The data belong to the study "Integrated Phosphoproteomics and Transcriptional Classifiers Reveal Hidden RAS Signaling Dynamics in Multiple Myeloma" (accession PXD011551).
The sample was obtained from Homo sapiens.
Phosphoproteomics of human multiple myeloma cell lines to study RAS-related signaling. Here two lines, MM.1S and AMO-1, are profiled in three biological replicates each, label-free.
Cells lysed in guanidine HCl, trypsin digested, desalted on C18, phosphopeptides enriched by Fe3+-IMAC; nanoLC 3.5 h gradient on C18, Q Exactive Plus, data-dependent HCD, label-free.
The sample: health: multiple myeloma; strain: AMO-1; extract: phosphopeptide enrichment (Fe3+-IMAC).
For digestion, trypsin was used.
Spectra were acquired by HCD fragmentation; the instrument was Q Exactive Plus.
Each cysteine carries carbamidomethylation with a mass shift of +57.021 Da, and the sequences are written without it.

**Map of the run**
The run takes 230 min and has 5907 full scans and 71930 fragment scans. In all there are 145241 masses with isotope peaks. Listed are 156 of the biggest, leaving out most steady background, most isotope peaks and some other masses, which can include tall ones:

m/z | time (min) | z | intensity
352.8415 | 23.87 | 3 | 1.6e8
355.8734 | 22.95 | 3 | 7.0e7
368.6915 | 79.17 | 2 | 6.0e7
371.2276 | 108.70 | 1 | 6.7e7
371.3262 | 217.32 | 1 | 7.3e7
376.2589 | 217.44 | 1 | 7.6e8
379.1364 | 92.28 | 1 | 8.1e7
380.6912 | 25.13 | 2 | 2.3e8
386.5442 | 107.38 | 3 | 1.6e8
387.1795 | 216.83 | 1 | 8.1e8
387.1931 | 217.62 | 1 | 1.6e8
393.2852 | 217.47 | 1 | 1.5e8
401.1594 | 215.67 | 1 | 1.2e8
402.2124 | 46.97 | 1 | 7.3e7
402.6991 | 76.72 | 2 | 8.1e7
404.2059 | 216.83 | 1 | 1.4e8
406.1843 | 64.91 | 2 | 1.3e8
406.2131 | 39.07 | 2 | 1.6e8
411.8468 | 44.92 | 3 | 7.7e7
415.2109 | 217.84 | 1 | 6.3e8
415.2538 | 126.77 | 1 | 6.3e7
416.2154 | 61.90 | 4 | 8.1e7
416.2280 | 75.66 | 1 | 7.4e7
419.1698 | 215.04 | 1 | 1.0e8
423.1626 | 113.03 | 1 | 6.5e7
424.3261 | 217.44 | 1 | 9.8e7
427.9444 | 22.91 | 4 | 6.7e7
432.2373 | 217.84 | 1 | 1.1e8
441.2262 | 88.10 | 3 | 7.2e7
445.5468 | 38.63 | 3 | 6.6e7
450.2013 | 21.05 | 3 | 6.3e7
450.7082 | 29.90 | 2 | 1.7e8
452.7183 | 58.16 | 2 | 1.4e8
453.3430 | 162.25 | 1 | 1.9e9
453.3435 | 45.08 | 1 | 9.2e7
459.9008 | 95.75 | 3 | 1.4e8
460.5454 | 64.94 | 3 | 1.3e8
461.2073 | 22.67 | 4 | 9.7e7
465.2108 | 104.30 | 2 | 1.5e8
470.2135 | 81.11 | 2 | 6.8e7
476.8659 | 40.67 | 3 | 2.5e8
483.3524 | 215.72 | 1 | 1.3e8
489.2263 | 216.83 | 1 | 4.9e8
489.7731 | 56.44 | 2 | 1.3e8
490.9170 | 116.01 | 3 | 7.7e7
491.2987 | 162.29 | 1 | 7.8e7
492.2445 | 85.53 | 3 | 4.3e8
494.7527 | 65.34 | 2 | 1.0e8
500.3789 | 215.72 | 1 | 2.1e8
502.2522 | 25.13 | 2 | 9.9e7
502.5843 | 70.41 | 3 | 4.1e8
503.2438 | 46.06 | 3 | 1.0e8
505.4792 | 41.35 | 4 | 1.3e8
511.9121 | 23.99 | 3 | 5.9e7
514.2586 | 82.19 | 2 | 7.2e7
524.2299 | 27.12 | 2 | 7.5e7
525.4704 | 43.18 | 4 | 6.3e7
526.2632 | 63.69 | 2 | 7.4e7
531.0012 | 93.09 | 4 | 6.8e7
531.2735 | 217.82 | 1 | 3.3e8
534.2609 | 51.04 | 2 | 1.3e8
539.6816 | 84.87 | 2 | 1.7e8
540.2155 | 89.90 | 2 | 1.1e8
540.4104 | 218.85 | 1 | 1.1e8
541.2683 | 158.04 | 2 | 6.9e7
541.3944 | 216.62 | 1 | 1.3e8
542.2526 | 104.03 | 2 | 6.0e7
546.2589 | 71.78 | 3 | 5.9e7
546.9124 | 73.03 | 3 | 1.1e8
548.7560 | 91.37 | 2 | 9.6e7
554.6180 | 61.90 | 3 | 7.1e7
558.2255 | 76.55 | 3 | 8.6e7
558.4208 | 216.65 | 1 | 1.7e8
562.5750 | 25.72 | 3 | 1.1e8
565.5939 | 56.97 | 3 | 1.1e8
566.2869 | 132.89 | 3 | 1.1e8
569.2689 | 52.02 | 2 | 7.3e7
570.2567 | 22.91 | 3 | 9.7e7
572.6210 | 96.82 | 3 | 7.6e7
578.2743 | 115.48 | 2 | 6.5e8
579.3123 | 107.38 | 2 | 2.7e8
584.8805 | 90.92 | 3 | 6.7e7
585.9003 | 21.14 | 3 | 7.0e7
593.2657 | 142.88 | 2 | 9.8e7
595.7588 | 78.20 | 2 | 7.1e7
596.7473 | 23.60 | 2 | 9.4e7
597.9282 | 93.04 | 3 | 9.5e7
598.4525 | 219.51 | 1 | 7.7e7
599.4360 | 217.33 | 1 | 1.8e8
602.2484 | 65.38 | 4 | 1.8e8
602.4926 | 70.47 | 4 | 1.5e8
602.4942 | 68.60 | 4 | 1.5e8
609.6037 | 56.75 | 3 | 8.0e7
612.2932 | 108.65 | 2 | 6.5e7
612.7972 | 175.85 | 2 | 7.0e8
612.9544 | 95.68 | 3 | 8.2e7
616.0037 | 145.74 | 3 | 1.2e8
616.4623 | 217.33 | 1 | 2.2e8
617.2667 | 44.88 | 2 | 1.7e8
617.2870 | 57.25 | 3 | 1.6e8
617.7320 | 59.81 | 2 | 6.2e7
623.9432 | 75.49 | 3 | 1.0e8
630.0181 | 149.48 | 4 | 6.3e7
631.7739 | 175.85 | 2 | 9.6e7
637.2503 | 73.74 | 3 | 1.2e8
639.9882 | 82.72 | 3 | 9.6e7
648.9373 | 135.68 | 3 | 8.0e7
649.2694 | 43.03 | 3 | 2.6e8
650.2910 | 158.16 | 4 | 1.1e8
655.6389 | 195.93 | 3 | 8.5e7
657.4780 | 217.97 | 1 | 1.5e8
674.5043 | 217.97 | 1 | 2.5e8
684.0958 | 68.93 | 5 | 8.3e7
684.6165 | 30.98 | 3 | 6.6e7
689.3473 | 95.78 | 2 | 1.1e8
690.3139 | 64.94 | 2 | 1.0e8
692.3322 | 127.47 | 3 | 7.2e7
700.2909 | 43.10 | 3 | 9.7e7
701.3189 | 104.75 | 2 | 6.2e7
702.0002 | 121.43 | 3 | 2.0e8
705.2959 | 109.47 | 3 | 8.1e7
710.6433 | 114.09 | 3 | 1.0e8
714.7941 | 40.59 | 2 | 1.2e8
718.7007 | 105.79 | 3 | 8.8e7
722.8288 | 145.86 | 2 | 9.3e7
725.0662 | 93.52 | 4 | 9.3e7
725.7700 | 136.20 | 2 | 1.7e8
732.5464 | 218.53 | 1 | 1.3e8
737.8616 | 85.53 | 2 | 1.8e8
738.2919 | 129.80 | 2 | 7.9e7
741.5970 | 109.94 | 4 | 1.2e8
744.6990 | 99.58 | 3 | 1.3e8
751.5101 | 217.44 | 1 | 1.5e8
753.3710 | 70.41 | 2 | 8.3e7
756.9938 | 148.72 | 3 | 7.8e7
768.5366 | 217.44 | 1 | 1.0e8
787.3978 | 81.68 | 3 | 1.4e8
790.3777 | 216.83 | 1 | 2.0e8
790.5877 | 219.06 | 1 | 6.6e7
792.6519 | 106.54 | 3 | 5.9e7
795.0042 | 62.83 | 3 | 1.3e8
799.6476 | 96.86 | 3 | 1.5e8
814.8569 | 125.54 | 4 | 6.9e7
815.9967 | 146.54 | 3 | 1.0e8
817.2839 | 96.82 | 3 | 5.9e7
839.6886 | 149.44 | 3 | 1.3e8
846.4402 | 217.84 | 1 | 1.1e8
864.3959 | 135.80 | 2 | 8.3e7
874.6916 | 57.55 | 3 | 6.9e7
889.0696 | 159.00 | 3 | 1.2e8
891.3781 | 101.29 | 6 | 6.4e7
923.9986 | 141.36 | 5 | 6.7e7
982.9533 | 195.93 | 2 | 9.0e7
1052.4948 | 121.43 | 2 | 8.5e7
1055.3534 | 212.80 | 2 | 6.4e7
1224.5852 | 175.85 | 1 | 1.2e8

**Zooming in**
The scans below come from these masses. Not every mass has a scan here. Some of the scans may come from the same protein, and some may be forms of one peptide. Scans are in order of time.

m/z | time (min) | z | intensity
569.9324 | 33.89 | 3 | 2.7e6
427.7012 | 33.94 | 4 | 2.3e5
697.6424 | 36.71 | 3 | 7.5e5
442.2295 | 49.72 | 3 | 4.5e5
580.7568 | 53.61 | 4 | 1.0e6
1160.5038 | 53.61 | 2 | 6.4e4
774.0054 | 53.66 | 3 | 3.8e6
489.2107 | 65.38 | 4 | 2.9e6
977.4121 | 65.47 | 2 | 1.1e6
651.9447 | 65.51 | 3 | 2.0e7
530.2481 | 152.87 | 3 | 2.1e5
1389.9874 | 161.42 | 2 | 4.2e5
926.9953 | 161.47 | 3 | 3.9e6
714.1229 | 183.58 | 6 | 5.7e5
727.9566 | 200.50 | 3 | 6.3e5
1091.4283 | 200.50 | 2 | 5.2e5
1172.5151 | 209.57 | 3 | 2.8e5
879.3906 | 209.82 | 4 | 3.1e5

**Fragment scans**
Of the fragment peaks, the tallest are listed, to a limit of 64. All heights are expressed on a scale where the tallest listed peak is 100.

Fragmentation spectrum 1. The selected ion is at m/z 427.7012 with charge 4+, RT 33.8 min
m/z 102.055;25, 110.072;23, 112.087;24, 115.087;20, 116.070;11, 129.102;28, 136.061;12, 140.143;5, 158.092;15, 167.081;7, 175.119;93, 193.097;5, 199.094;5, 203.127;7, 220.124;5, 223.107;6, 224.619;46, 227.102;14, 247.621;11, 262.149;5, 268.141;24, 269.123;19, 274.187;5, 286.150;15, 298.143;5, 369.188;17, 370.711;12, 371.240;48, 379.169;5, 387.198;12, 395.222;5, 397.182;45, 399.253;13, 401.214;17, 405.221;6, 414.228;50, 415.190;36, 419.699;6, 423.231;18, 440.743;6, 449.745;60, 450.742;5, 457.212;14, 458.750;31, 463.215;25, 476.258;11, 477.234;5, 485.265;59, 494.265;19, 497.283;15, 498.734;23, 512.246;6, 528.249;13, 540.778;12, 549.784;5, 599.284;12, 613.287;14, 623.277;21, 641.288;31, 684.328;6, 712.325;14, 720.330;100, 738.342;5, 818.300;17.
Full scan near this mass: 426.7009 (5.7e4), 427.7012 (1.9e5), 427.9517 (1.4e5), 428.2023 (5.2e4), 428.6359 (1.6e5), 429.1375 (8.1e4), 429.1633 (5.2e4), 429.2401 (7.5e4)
Match: EREPEAASSRGS[Phospho]PVR - very likely
Protein: Ubiquitin carboxyl-terminal hydrolase 39 (USP39, Q53GS9)
Ions assigned: 175.12 -> y(1), 449.75 -> y(9)-H3PO4++, 485.27 -> y(10)-H3PO4++, 414.23 -> y(8)-H3PO4++, 371.24 -> y(3), 397.18 -> b(3)-H2O, 415.19 -> b(3), 641.29 -> b(5), 102.06 -> a(1), 463.22 -> y(8)++, 268.14 -> b(2)-H2O, 112.09 -> immonium R-NH3, 498.73 -> y(9)++, 623.28 -> b(5)-H2O, 269.12 -> b(2)-NH3, 497.28 -> y(5)-H3PO4, 158.09 -> y(1)-NH3, 286.15 -> b(2), 227.10 -> internal EP, 712.33 -> b(6), 387.20 -> a(3), 370.71 -> y(7)-H3PO4++, 247.62 -> b(4)-H2O++, 512.25 -> b(4), 684.33 -> a(6), 419.70 -> y(7)++, 274.19 -> y(2), 199.09 -> b(3)-H2O++, 549.78 -> y(11)-H3PO4++

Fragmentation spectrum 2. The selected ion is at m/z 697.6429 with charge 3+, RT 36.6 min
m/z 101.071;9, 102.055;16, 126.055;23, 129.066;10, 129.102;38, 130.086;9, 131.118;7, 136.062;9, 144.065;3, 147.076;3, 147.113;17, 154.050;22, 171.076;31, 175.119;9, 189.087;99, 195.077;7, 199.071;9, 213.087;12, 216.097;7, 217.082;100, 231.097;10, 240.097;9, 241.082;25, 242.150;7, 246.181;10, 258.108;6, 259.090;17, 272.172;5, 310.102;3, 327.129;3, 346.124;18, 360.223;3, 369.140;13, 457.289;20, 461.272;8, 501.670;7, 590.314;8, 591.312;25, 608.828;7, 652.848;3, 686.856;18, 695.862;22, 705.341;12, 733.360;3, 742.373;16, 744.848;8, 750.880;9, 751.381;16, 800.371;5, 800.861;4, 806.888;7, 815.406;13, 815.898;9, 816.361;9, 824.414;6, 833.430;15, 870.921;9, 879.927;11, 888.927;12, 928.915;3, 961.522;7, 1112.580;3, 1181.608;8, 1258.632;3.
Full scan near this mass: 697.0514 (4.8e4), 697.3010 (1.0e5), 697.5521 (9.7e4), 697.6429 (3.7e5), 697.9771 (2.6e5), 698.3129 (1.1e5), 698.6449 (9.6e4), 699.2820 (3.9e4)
Match: SEEEQSSSS[Phospho]VKKDETNVK - toss-up or SEEEQSSS[Phospho]SVKKDETNVK - toss-up or SEEEQSS[Phospho]SSVKKDETNVK - long shot or SEEEQS[Phospho]SSSVKKDETNVK - long shot
Too few site-determining ions to place the modification firmly.
Protein: Heterogeneous nuclear ribonucleoproteins C1/C2 (HNRNPC, P07910)
Ions assigned, assuming the first: 217.08 -> b(2), 189.09 -> a(2), 129.10 -> y(1)-H2O, 241.08 -> internal EE-H2O, 695.86 -> y(13)-H3PO4++, 346.12 -> b(3), 259.09 -> internal EE, 147.11 -> y(1), 102.06 -> immonium E, 833.43 -> y(7), 888.93 -> y(16)-H3PO4++, 213.09 -> internal ET-H2O, 705.34 -> y(6), 246.18 -> y(2), 231.10 -> internal ET, 240.10 -> internal EQ-H2O, 101.07 -> immonium Q, 199.07 -> b(2)-H2O, 130.09 -> y(1)-NH3, 461.27 -> y(4), 590.31 -> y(5), 744.85 -> y(13)++, 608.83 -> y(11)-H3PO4++, 216.10 -> internal QS, 961.52 -> y(8), 258.11 -> internal EQ, 824.41 -> y(15)-H3PO4++, 800.37 -> y(14)-NH3++, 928.92 -> y(16)-H2O++, 360.22 -> y(3)

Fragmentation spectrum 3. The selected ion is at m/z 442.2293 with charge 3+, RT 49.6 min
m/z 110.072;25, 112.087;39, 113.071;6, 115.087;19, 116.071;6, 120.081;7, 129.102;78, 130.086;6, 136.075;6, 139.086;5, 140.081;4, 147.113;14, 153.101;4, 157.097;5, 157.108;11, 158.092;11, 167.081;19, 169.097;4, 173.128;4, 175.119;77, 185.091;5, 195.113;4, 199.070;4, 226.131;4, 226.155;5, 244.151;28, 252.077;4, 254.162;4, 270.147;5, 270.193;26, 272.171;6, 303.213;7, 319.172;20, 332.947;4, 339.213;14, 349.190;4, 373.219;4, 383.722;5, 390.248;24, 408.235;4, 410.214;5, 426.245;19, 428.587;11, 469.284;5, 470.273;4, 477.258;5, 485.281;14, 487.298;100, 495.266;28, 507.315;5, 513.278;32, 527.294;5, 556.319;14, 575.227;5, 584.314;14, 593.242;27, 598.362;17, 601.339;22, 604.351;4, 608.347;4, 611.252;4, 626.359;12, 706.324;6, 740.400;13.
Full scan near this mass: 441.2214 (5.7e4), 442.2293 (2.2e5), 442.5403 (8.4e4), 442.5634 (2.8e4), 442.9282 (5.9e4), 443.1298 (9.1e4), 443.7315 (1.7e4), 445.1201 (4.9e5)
Match: RLS[Phospho]SSLNPSKR - likely or RLSS[Phospho]SLNPSKR - long shot
Too few site-determining ions to place the modification firmly.
Protein: Serine/threonine-protein kinase ATR (ATR, Q13535)
Ions assigned, assuming the first: 487.30 -> y(4), 175.12 -> y(1), 112.09 -> immonium R-NH3, 513.28 -> b(5)-H3PO4, 244.15 -> y(4)++, 593.24 -> b(5)-H2O, 270.19 -> b(2), 390.25 -> y(3), 601.34 -> y(5), 426.25 -> b(4)-H3PO4, 167.08 -> internal PS-H2O, 339.21 -> b(3)-H3PO4, 584.31 -> y(5)-NH3, 740.40 -> b(7)-H3PO4, 626.36 -> b(6)-H3PO4, 157.11 -> y(1)-H2O, 158.09 -> y(1)-NH3, 303.21 -> y(2), 706.32 -> b(6)-H2O, 469.28 -> y(4)-H2O, 157.10 -> internal PS-CO, 185.09 -> internal PS, 611.25 -> b(5), 470.27 -> y(4)-NH3, 373.22 -> y(3)-NH3

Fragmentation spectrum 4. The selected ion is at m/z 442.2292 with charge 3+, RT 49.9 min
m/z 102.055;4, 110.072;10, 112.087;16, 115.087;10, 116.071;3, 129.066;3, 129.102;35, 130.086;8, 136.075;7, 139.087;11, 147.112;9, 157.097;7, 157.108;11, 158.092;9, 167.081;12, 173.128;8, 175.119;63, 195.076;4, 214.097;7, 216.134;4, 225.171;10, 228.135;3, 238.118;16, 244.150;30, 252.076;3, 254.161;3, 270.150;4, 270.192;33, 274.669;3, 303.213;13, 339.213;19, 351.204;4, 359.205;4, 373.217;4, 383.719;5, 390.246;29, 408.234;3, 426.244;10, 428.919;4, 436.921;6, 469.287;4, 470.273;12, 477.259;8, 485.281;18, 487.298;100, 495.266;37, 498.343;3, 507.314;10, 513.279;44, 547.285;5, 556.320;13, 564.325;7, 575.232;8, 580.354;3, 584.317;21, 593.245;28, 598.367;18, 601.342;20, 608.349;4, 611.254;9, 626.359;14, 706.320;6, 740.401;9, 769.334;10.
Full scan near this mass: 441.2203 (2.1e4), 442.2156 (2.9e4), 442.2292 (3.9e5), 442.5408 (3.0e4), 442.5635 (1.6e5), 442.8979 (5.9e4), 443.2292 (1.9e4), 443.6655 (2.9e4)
Match: RLS[Phospho]SSLNPSKR - likely or RLSS[Phospho]SLNPSKR - long shot or RLSSS[Phospho]LNPSKR - long shot
Too few site-determining ions to place the modification firmly.
Protein: Serine/threonine-protein kinase ATR (ATR, Q13535)
Ions assigned, assuming the first: 487.30 -> y(4), 175.12 -> y(1), 513.28 -> b(5)-H3PO4, 270.19 -> b(2), 244.15 -> y(4)++, 390.25 -> y(3), 593.25 -> b(5)-H2O, 584.32 -> y(5)-NH3, 601.34 -> y(5), 339.21 -> b(3)-H3PO4, 112.09 -> immonium R-NH3, 626.36 -> b(6)-H3PO4, 303.21 -> y(2), 470.27 -> y(4)-NH3, 157.11 -> y(1)-H2O, 426.24 -> b(4)-H3PO4, 611.25 -> b(5), 740.40 -> b(7)-H3PO4, 158.09 -> y(1)-NH3, 216.13 -> internal SK, 373.22 -> y(3)-NH3, 469.29 -> y(4)-H2O, 228.14 -> internal LN

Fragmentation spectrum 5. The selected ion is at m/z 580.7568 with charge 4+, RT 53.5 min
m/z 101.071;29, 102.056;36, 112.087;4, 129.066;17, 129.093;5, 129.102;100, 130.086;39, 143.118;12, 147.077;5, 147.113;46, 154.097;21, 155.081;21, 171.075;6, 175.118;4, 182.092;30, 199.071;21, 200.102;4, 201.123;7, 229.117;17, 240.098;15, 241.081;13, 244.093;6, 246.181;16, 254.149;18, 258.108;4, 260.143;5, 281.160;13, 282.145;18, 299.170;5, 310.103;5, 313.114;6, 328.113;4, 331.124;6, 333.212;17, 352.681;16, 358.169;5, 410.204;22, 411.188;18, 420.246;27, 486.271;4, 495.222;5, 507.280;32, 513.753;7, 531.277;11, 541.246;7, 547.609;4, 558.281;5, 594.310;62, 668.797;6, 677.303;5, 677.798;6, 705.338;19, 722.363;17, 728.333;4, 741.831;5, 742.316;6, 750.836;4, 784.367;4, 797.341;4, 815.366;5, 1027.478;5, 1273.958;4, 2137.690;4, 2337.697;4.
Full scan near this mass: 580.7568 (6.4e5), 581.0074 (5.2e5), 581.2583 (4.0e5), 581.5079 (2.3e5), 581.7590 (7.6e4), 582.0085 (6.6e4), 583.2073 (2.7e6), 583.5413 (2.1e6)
Match: QAVEMKNDKS[Phospho]EEEQSSSSVK - very likely
Protein: Heterogeneous nuclear ribonucleoproteins C1/C2 (HNRNPC, P07910)
Ions assigned: 129.10 -> y(1)-H2O, 594.31 -> y(6), 147.11 -> y(1), 130.09 -> y(1)-NH3, 102.06 -> immonium E, 507.28 -> y(5), 182.09 -> b(2)-H2O, 101.07 -> a(1), 420.25 -> y(4), 410.20 -> b(4)-H2O, 705.34 -> y(7)-NH3, 411.19 -> b(4)-NH3, 282.15 -> b(3)-NH3, 722.36 -> y(7), 333.21 -> y(3), 229.12 -> internal VE, 246.18 -> y(2), 352.68 -> y(7)-H2O++, 240.10 -> internal EQ-H2O, 281.16 -> b(3)-H2O, 201.12 -> internal VE-CO, 541.25 -> b(5)-H2O, 513.75 -> b(9)-H2O++, 299.17 -> b(3), 260.14 -> internal MK, 358.17 -> internal KND, 1027.48 -> b(9)-NH3, 200.10 -> b(2), 258.11 -> internal EQ, 750.84 -> b(13)-H3PO4++, 784.37 -> b(7)-NH3

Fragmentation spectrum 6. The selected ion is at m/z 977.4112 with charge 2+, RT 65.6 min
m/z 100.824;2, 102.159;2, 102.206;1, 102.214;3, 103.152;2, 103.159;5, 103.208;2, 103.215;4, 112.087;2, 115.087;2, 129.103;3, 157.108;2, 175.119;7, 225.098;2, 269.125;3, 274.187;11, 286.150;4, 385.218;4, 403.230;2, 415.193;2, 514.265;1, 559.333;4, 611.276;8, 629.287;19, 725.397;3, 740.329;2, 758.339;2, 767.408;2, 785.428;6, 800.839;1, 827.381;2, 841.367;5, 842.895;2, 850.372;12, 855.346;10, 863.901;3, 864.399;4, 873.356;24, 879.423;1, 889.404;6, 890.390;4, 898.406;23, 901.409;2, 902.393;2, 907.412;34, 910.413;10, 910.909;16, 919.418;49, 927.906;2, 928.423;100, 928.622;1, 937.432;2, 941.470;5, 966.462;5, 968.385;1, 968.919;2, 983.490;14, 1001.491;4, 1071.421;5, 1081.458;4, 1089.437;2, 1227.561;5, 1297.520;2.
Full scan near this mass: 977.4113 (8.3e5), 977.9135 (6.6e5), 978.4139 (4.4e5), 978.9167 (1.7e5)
Match: EREVDEDS[Phospho]EPEREVR - near certain
Protein: Ubiquitin carboxyl-terminal hydrolase 39 (USP39, Q53GS9)
Ions assigned: 928.42 -> prec-H3PO4++, 873.36 -> b(7), 629.29 -> b(5), 983.49 -> y(8)-H3PO4, 274.19 -> y(2), 855.35 -> b(7)-H2O, 611.28 -> b(5)-H2O, 175.12 -> y(1), 785.43 -> y(6), 1227.56 -> y(10)-H3PO4, 1071.42 -> b(9)-H3PO4, 841.37 -> b(14)-H3PO4++, 385.22 -> y(3)-H2O, 559.33 -> y(4), 1081.46 -> y(8), 286.15 -> b(2), 864.40 -> y(14)-H3PO4++ iso1, 863.90 -> y(14)-H3PO4++, 269.13 -> b(2)-NH3, 1297.52 -> b(11)-H3PO4, 403.23 -> y(3), 740.33 -> b(6)-H2O, 767.41 -> y(6)-H2O, 112.09 -> immonium R-NH3, 157.11 -> y(1)-H2O, 415.19 -> b(3), 758.34 -> b(6), 514.27 -> b(4)

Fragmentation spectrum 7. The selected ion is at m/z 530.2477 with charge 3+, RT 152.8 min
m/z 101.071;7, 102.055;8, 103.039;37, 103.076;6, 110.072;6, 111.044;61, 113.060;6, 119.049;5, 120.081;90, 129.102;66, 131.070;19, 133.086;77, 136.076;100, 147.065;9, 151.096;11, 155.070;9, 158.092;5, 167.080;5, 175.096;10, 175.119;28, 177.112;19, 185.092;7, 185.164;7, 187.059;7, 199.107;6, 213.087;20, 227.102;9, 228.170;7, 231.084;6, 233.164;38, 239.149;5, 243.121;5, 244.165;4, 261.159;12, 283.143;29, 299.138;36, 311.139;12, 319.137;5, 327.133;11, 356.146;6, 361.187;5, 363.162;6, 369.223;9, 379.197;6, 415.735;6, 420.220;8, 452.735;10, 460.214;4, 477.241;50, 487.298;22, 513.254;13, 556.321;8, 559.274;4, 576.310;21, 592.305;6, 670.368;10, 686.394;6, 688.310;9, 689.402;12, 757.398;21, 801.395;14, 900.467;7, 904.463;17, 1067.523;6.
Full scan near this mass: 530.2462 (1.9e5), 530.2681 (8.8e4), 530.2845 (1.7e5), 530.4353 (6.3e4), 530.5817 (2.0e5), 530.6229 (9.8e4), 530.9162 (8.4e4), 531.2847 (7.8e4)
Match: IFYYFSNS[Phospho]PSKR - very likely
Protein: Retinoblastoma-like protein 2 (RBL2, Q08999)
Ions assigned: 136.08 -> immonium Y, 120.08 -> immonium F, 233.16 -> a(2), 175.12 -> y(1), 487.30 -> y(4), 757.40 -> y(7)-H3PO4, 904.46 -> y(8)-H3PO4, 261.16 -> b(2), 452.74 -> y(8)-H3PO4++, 670.37 -> y(6)-H3PO4, 556.32 -> y(5)-H3PO4, 379.20 -> y(7)-H3PO4++, 1067.52 -> y(9)-H3PO4, 158.09 -> y(1)-NH3, 319.14 -> y(5)-NH3++

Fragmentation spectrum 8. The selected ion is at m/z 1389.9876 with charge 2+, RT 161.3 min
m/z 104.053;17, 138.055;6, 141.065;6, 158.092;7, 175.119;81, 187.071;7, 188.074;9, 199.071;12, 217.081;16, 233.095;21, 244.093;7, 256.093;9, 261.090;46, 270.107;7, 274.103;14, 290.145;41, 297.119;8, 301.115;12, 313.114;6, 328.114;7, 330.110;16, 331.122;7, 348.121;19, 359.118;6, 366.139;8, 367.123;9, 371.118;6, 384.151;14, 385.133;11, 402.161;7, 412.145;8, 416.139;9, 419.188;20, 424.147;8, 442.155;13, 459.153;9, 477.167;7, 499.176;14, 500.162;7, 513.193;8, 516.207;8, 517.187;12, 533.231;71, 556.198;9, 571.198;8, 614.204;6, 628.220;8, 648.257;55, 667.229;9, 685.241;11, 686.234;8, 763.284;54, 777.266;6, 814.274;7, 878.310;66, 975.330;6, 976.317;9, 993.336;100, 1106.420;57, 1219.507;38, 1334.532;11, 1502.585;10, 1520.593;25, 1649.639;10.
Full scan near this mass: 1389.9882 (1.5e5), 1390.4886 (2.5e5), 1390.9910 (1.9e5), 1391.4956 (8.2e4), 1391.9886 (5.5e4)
Match: MESEGGADDS[Phospho]AEEGDLLDDDDNEDR - near certain
Protein: Heterogeneous nuclear ribonucleoproteins C1/C2 (HNRNPC, P07910)
Ions assigned: 993.34 -> y(8), 175.12 -> y(1), 533.23 -> y(4), 878.31 -> y(7), 1106.42 -> y(9), 648.26 -> y(5), 763.28 -> y(6), 261.09 -> b(2), 290.15 -> y(2), 1219.51 -> y(10), 1520.59 -> y(13), 233.10 -> a(2), 419.19 -> y(3), 348.12 -> b(3), 104.05 -> immonium M, 330.11 -> b(3)-H2O, 217.08 -> internal ES, 274.10 -> internal SEG, 199.07 -> internal ES-H2O, 301.12 -> internal GGAD, 1334.53 -> y(11), 1649.64 -> y(14), 1502.59 -> y(13)-H2O, 976.32 -> y(8)-NH3, 459.15 -> b(4)-H2O, 256.09 -> internal SEG-H2O, 516.21 -> y(4)-NH3, 244.09 -> internal NE, 477.17 -> b(4), 187.07 -> internal EG, 402.16 -> y(3)-NH3, 331.12 -> internal SEGG, 158.09 -> y(1)-NH3, 777.27 -> b(8), 975.33 -> y(8)-H2O, 359.12 -> internal DNE

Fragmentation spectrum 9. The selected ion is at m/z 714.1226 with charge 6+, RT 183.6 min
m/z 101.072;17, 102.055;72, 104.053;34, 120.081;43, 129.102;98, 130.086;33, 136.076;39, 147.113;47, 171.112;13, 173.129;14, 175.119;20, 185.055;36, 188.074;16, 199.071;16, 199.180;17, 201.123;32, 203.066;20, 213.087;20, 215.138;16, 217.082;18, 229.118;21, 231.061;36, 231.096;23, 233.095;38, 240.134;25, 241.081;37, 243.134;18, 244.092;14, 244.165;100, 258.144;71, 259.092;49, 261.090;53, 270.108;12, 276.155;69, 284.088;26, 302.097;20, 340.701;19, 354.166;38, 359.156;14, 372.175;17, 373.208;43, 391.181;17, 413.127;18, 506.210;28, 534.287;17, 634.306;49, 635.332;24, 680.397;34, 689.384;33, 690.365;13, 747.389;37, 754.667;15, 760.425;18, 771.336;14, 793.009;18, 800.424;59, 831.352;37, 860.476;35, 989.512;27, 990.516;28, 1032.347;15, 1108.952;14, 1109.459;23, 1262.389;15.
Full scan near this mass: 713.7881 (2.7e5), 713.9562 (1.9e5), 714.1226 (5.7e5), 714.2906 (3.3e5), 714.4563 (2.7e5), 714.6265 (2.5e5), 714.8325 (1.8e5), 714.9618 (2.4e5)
Match: MESEGGADDS[Phospho]AEEGDLLDDDDNEDRGDDQLELIKDDEK as its M+2 isotope - toss-up or MES[Phospho]EGGADDSAEEGDLLDDDDNEDRGDDQLELIKDDEK as its M+2 isotope - long shot
Too few site-determining ions to place the modification firmly.
Protein: Heterogeneous nuclear ribonucleoproteins C1/C2 (HNRNPC, P07910)
Ions assigned, assuming the first: 129.10 -> y(1)-H2O, 102.06 -> immonium E, 258.14 -> y(2)-H2O, 276.16 -> y(2), 261.09 -> b(2), 634.31 -> y(5), 147.11 -> y(1), 233.10 -> a(2), 747.39 -> y(6), 831.35 -> y(21)+++, 860.48 -> y(7), 104.05 -> immonium M, 130.09 -> y(1)-NH3, 506.21 -> y(4), 990.52 -> y(8) iso1, 989.51 -> y(8), 302.10 -> internal ADD, 793.01 -> y(20)+++, 101.07 -> immonium Q, 391.18 -> y(3), 1032.35 -> b(11)-H3PO4, 754.67 -> y(19)+++, 359.16 -> internal KDD, 244.09 -> internal EGG

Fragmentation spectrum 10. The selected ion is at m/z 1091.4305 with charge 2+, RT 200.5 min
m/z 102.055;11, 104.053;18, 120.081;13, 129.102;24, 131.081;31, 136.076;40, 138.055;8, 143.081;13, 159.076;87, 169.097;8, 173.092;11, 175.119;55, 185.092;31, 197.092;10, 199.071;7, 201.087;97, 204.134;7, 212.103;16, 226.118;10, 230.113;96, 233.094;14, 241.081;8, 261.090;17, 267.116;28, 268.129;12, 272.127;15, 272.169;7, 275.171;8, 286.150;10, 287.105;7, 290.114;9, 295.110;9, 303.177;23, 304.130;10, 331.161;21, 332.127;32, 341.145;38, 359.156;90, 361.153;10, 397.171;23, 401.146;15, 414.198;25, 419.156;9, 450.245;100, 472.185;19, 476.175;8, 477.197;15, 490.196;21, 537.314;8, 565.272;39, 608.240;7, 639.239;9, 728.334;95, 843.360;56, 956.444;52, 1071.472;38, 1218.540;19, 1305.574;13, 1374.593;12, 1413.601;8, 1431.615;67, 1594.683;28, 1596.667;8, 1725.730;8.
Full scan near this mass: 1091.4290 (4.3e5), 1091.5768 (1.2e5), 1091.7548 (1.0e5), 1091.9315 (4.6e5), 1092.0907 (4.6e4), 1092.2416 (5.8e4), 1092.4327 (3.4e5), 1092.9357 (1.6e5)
Match: SAAEMYGS[Phospho]SFDLDYDFQR - near certain
Protein: a variant or close relative of Heterogeneous nuclear ribonucleoproteins C1/C2 (HNRNPC, P07910)
Ions assigned: 450.25 -> y(3), 201.09 -> internal AE, 230.11 -> b(3), 728.33 -> y(5), 359.16 -> b(4), 159.08 -> b(2), 1431.62 -> y(12)-H3PO4, 843.36 -> y(6), 175.12 -> y(1), 956.44 -> y(7), 136.08 -> immonium Y, 565.27 -> y(4), 1071.47 -> y(8), 341.15 -> b(4)-H2O, 332.13 -> internal AEM, 131.08 -> a(2), 1594.68 -> y(13)-H3PO4, 267.12 -> internal MY-CO, 303.18 -> y(2), 490.20 -> b(5), 331.16 -> a(4), 1218.54 -> y(9), 472.19 -> b(5)-H2O, 104.05 -> immonium M, 261.09 -> internal EM, 212.10 -> b(3)-H2O, 233.09 -> internal EM-CO, 1305.57 -> y(10), 120.08 -> immonium F, 143.08 -> internal AA, 1374.59 -> y(11)-H3PO4, 102.06 -> immonium E, 173.09 -> internal AE-CO, 286.15 -> y(2)-NH3, 295.11 -> internal MY, 1725.73 -> y(14)-H3PO4

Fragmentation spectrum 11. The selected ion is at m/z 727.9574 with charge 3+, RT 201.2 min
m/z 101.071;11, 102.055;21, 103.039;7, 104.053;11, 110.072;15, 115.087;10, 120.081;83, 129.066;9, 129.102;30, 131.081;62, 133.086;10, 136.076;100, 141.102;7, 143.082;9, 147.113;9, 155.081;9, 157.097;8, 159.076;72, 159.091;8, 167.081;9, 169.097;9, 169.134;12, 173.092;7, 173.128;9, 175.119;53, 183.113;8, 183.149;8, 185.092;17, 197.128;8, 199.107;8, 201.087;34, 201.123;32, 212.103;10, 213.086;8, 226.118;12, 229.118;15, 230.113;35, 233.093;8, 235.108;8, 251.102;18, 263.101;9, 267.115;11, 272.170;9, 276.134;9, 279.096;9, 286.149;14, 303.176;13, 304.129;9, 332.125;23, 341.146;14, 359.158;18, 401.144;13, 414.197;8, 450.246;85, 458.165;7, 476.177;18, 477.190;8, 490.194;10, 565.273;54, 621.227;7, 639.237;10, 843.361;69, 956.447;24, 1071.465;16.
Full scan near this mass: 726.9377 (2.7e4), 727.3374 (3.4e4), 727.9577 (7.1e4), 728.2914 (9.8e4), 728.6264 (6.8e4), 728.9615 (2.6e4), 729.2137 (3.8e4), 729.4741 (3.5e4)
Match: SAAEMYGS[Phospho]SFDLDYDFQR - toss-up or SAAEMYGSS[Phospho]FDLDYDFQR - toss-up or SAAEMY[Phospho]GSSFDLDYDFQR - long shot
Too few site-determining ions to place the modification firmly.
Protein: a variant or close relative of Heterogeneous nuclear ribonucleoproteins C1/C2 (HNRNPC, P07910)
Ions assigned, assuming the first: 136.08 -> immonium Y, 450.25 -> y(3), 120.08 -> immonium F, 159.08 -> b(2), 843.36 -> y(6), 131.08 -> a(2), 565.27 -> y(4), 175.12 -> y(1), 230.11 -> b(3), 201.09 -> internal AE, 201.12 -> internal DL-CO, 956.45 -> y(7), 332.13 -> internal AEM, 102.06 -> immonium E, 251.10 -> internal DY-CO, 359.16 -> b(4), 1071.47 -> y(8), 229.12 -> internal DL, 341.15 -> b(4)-H2O, 286.15 -> y(2)-NH3, 303.18 -> y(2), 101.07 -> immonium Q, 104.05 -> immonium M, 490.19 -> b(5), 212.10 -> b(3)-H2O, 115.09 -> internal AA-CO, 276.13 -> internal FQ, 279.10 -> internal DY, 263.10 -> internal FD, 143.08 -> internal AA, 235.11 -> internal SF, 173.09 -> internal AE-CO

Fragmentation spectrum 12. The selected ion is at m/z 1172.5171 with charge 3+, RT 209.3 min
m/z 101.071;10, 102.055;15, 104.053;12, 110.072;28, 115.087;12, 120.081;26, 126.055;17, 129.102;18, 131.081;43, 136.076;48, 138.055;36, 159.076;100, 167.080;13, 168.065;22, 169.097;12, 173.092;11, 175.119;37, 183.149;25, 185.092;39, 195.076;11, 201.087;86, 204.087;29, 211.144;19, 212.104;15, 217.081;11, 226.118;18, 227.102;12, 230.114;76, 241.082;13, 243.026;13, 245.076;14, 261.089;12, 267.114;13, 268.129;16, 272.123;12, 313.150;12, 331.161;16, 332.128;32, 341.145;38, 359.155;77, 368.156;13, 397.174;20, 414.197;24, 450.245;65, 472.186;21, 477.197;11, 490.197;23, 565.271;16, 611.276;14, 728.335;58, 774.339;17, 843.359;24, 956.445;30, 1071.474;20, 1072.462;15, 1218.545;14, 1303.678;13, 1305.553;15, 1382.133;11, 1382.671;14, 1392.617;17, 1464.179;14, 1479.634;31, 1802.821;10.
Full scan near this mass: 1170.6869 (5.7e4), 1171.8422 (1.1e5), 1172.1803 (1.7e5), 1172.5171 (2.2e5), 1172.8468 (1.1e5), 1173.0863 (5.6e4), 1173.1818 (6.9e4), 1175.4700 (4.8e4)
Match: SAAEMYGSVTEHPS[Phospho]PSPLLSSSFDLDYDFQR as its M+2 isotope - toss-up or SAAEMYGSVTEHPSPS[Phospho]PLLSSSFDLDYDFQR as its M+2 isotope - long shot or SAAEMYGS[Phospho]VTEHPSPSPLLSSSFDLDYDFQR as its M+2 isotope - long shot or SAAEMYGSVT[Phospho]EHPSPSPLLSSSFDLDYDFQR as its M+2 isotope - long shot
Too few site-determining ions to place the modification firmly.
Protein: Heterogeneous nuclear ribonucleoproteins C1/C2 (HNRNPC, P07910)
Ions assigned, assuming the first: 159.08 -> b(2), 201.09 -> internal AE, 359.16 -> b(4), 230.11 -> b(3), 450.25 -> y(3), 728.34 -> y(5), 136.08 -> immonium Y, 131.08 -> a(2), 185.09 -> internal PS, 341.15 -> b(4)-H2O, 175.12 -> y(1), 332.13 -> internal AEM, 1479.63 -> y(12), 956.45 -> y(7), 110.07 -> immonium H, 120.08 -> immonium F, 183.15 -> internal PL-CO, 843.36 -> y(6), 490.20 -> b(5), 472.19 -> b(5)-H2O, 1071.47 -> y(8), 211.14 -> internal PL, 1392.62 -> y(11), 565.27 -> y(4), 331.16 -> a(4), 102.06 -> immonium E, 212.10 -> b(3)-H2O, 1218.55 -> y(9), 167.08 -> internal PS-H2O, 368.16 -> internal TEH, 272.12 -> internal AAE, 104.05 -> immonium M, 261.09 -> internal EM, 173.09 -> internal AE-CO, 101.07 -> immonium Q

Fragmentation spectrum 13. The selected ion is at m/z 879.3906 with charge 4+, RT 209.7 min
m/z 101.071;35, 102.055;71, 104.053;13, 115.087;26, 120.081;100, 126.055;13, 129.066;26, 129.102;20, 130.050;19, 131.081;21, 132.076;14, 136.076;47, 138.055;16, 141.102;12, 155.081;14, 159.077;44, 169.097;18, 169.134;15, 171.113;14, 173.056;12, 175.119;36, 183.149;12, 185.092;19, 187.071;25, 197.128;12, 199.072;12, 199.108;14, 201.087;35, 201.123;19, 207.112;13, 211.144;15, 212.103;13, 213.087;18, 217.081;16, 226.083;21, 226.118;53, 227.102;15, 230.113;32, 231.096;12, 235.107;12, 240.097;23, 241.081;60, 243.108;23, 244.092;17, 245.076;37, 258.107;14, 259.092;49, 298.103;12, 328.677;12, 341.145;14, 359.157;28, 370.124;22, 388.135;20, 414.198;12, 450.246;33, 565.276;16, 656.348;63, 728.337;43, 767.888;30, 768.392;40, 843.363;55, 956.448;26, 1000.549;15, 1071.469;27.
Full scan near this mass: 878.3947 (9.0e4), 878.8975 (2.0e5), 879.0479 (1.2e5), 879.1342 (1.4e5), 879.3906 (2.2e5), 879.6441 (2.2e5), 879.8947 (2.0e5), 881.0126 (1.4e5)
Match: SAAEMYGSVTEHPS[Phospho]PSPLLSSSFDLDYDFQR as its M+1 isotope - long shot or SAAEMYGSVTEHPSPS[Phospho]PLLSSSFDLDYDFQR as its M+1 isotope - long shot or SAAEMYGS[Phospho]VTEHPSPSPLLSSSFDLDYDFQR as its M+1 isotope - long shot or SAAEMYGSVTEHPSPSPLLS[Phospho]SSFDLDYDFQR as its M+1 isotope - long shot
Too few site-determining ions to place the modification firmly.
Protein: Heterogeneous nuclear ribonucleoproteins C1/C2 (HNRNPC, P07910), if the peptide is right
Ions assigned, assuming the first: 120.08 -> immonium F, 102.06 -> immonium E, 843.36 -> y(6), 136.08 -> immonium Y, 159.08 -> b(2), 728.34 -> y(5), 175.12 -> y(1), 101.07 -> immonium Q, 450.25 -> y(3), 230.11 -> b(3), 359.16 -> b(4), 1071.47 -> y(8), 956.45 -> y(7), 131.08 -> a(2), 565.28 -> y(4), 341.15 -> b(4)-H2O, 104.05 -> immonium M, 212.10 -> b(3)-H2O

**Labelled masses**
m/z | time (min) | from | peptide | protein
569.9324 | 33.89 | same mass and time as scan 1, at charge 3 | EREPEAASSRGS[Phospho]PVR | USP39
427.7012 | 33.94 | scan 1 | EREPEAASSRGS[Phospho]PVR | USP39
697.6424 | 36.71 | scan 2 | SEEEQSSSS[Phospho]VKKDETNVK (site uncertain) | HNRNPC
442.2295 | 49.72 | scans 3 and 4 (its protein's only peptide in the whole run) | RLS[Phospho]SSLNPSKR (site uncertain) | ATR (rests on one peptide)
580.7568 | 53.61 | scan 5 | QAVEMKNDKS[Phospho]EEEQSSSSVK | HNRNPC
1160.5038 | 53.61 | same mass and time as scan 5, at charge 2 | QAVEMKNDKS[Phospho]EEEQSSSSVK | HNRNPC
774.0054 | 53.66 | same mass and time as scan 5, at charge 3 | QAVEMKNDKS[Phospho]EEEQSSSSVK | HNRNPC
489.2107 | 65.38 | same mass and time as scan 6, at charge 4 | EREVDEDS[Phospho]EPEREVR | USP39
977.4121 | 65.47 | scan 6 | EREVDEDS[Phospho]EPEREVR | USP39
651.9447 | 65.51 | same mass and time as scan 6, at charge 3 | EREVDEDS[Phospho]EPEREVR | USP39
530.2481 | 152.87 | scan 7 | IFYYFSNS[Phospho]PSKR | RBL2
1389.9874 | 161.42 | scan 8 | MESEGGADDS[Phospho]AEEGDLLDDDDNEDR | HNRNPC
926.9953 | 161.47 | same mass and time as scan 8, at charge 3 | MESEGGADDS[Phospho]AEEGDLLDDDDNEDR | HNRNPC
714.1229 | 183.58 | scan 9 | MESEGGADDS[Phospho]AEEGDLLDDDDNEDRGDDQLELIKDDEK as its M+2 isotope (site uncertain) | HNRNPC
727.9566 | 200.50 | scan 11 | SAAEMYGS[Phospho]SFDLDYDFQR (site uncertain) | a variant or close relative of HNRNPC
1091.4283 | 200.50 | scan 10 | SAAEMYGS[Phospho]SFDLDYDFQR | a variant or close relative of HNRNPC
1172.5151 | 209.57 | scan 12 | SAAEMYGSVTEHPS[Phospho]PSPLLSSSFDLDYDFQR as its M+2 isotope (site uncertain) | HNRNPC
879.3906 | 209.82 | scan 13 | SAAEMYGSVTEHPS[Phospho]PSPLLSSSFDLDYDFQR as its M+1 isotope (only a guess) | HNRNPC, if the peptide is right

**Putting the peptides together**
- Scans 1 and 6: 2 peptides of Ubiquitin carboxyl-terminal hydrolase 39 (USP39, Q53GS9). These scans cover residues 35-49 and 75-89 of its 565 residues.
- Scans 2, 5, 8, 9, 10, 11 and 12: 6 peptides of Heterogeneous nuclear ribonucleoproteins C1/C2 (HNRNPC, P07910) or of its close relatives. Scan 13 may belong here too.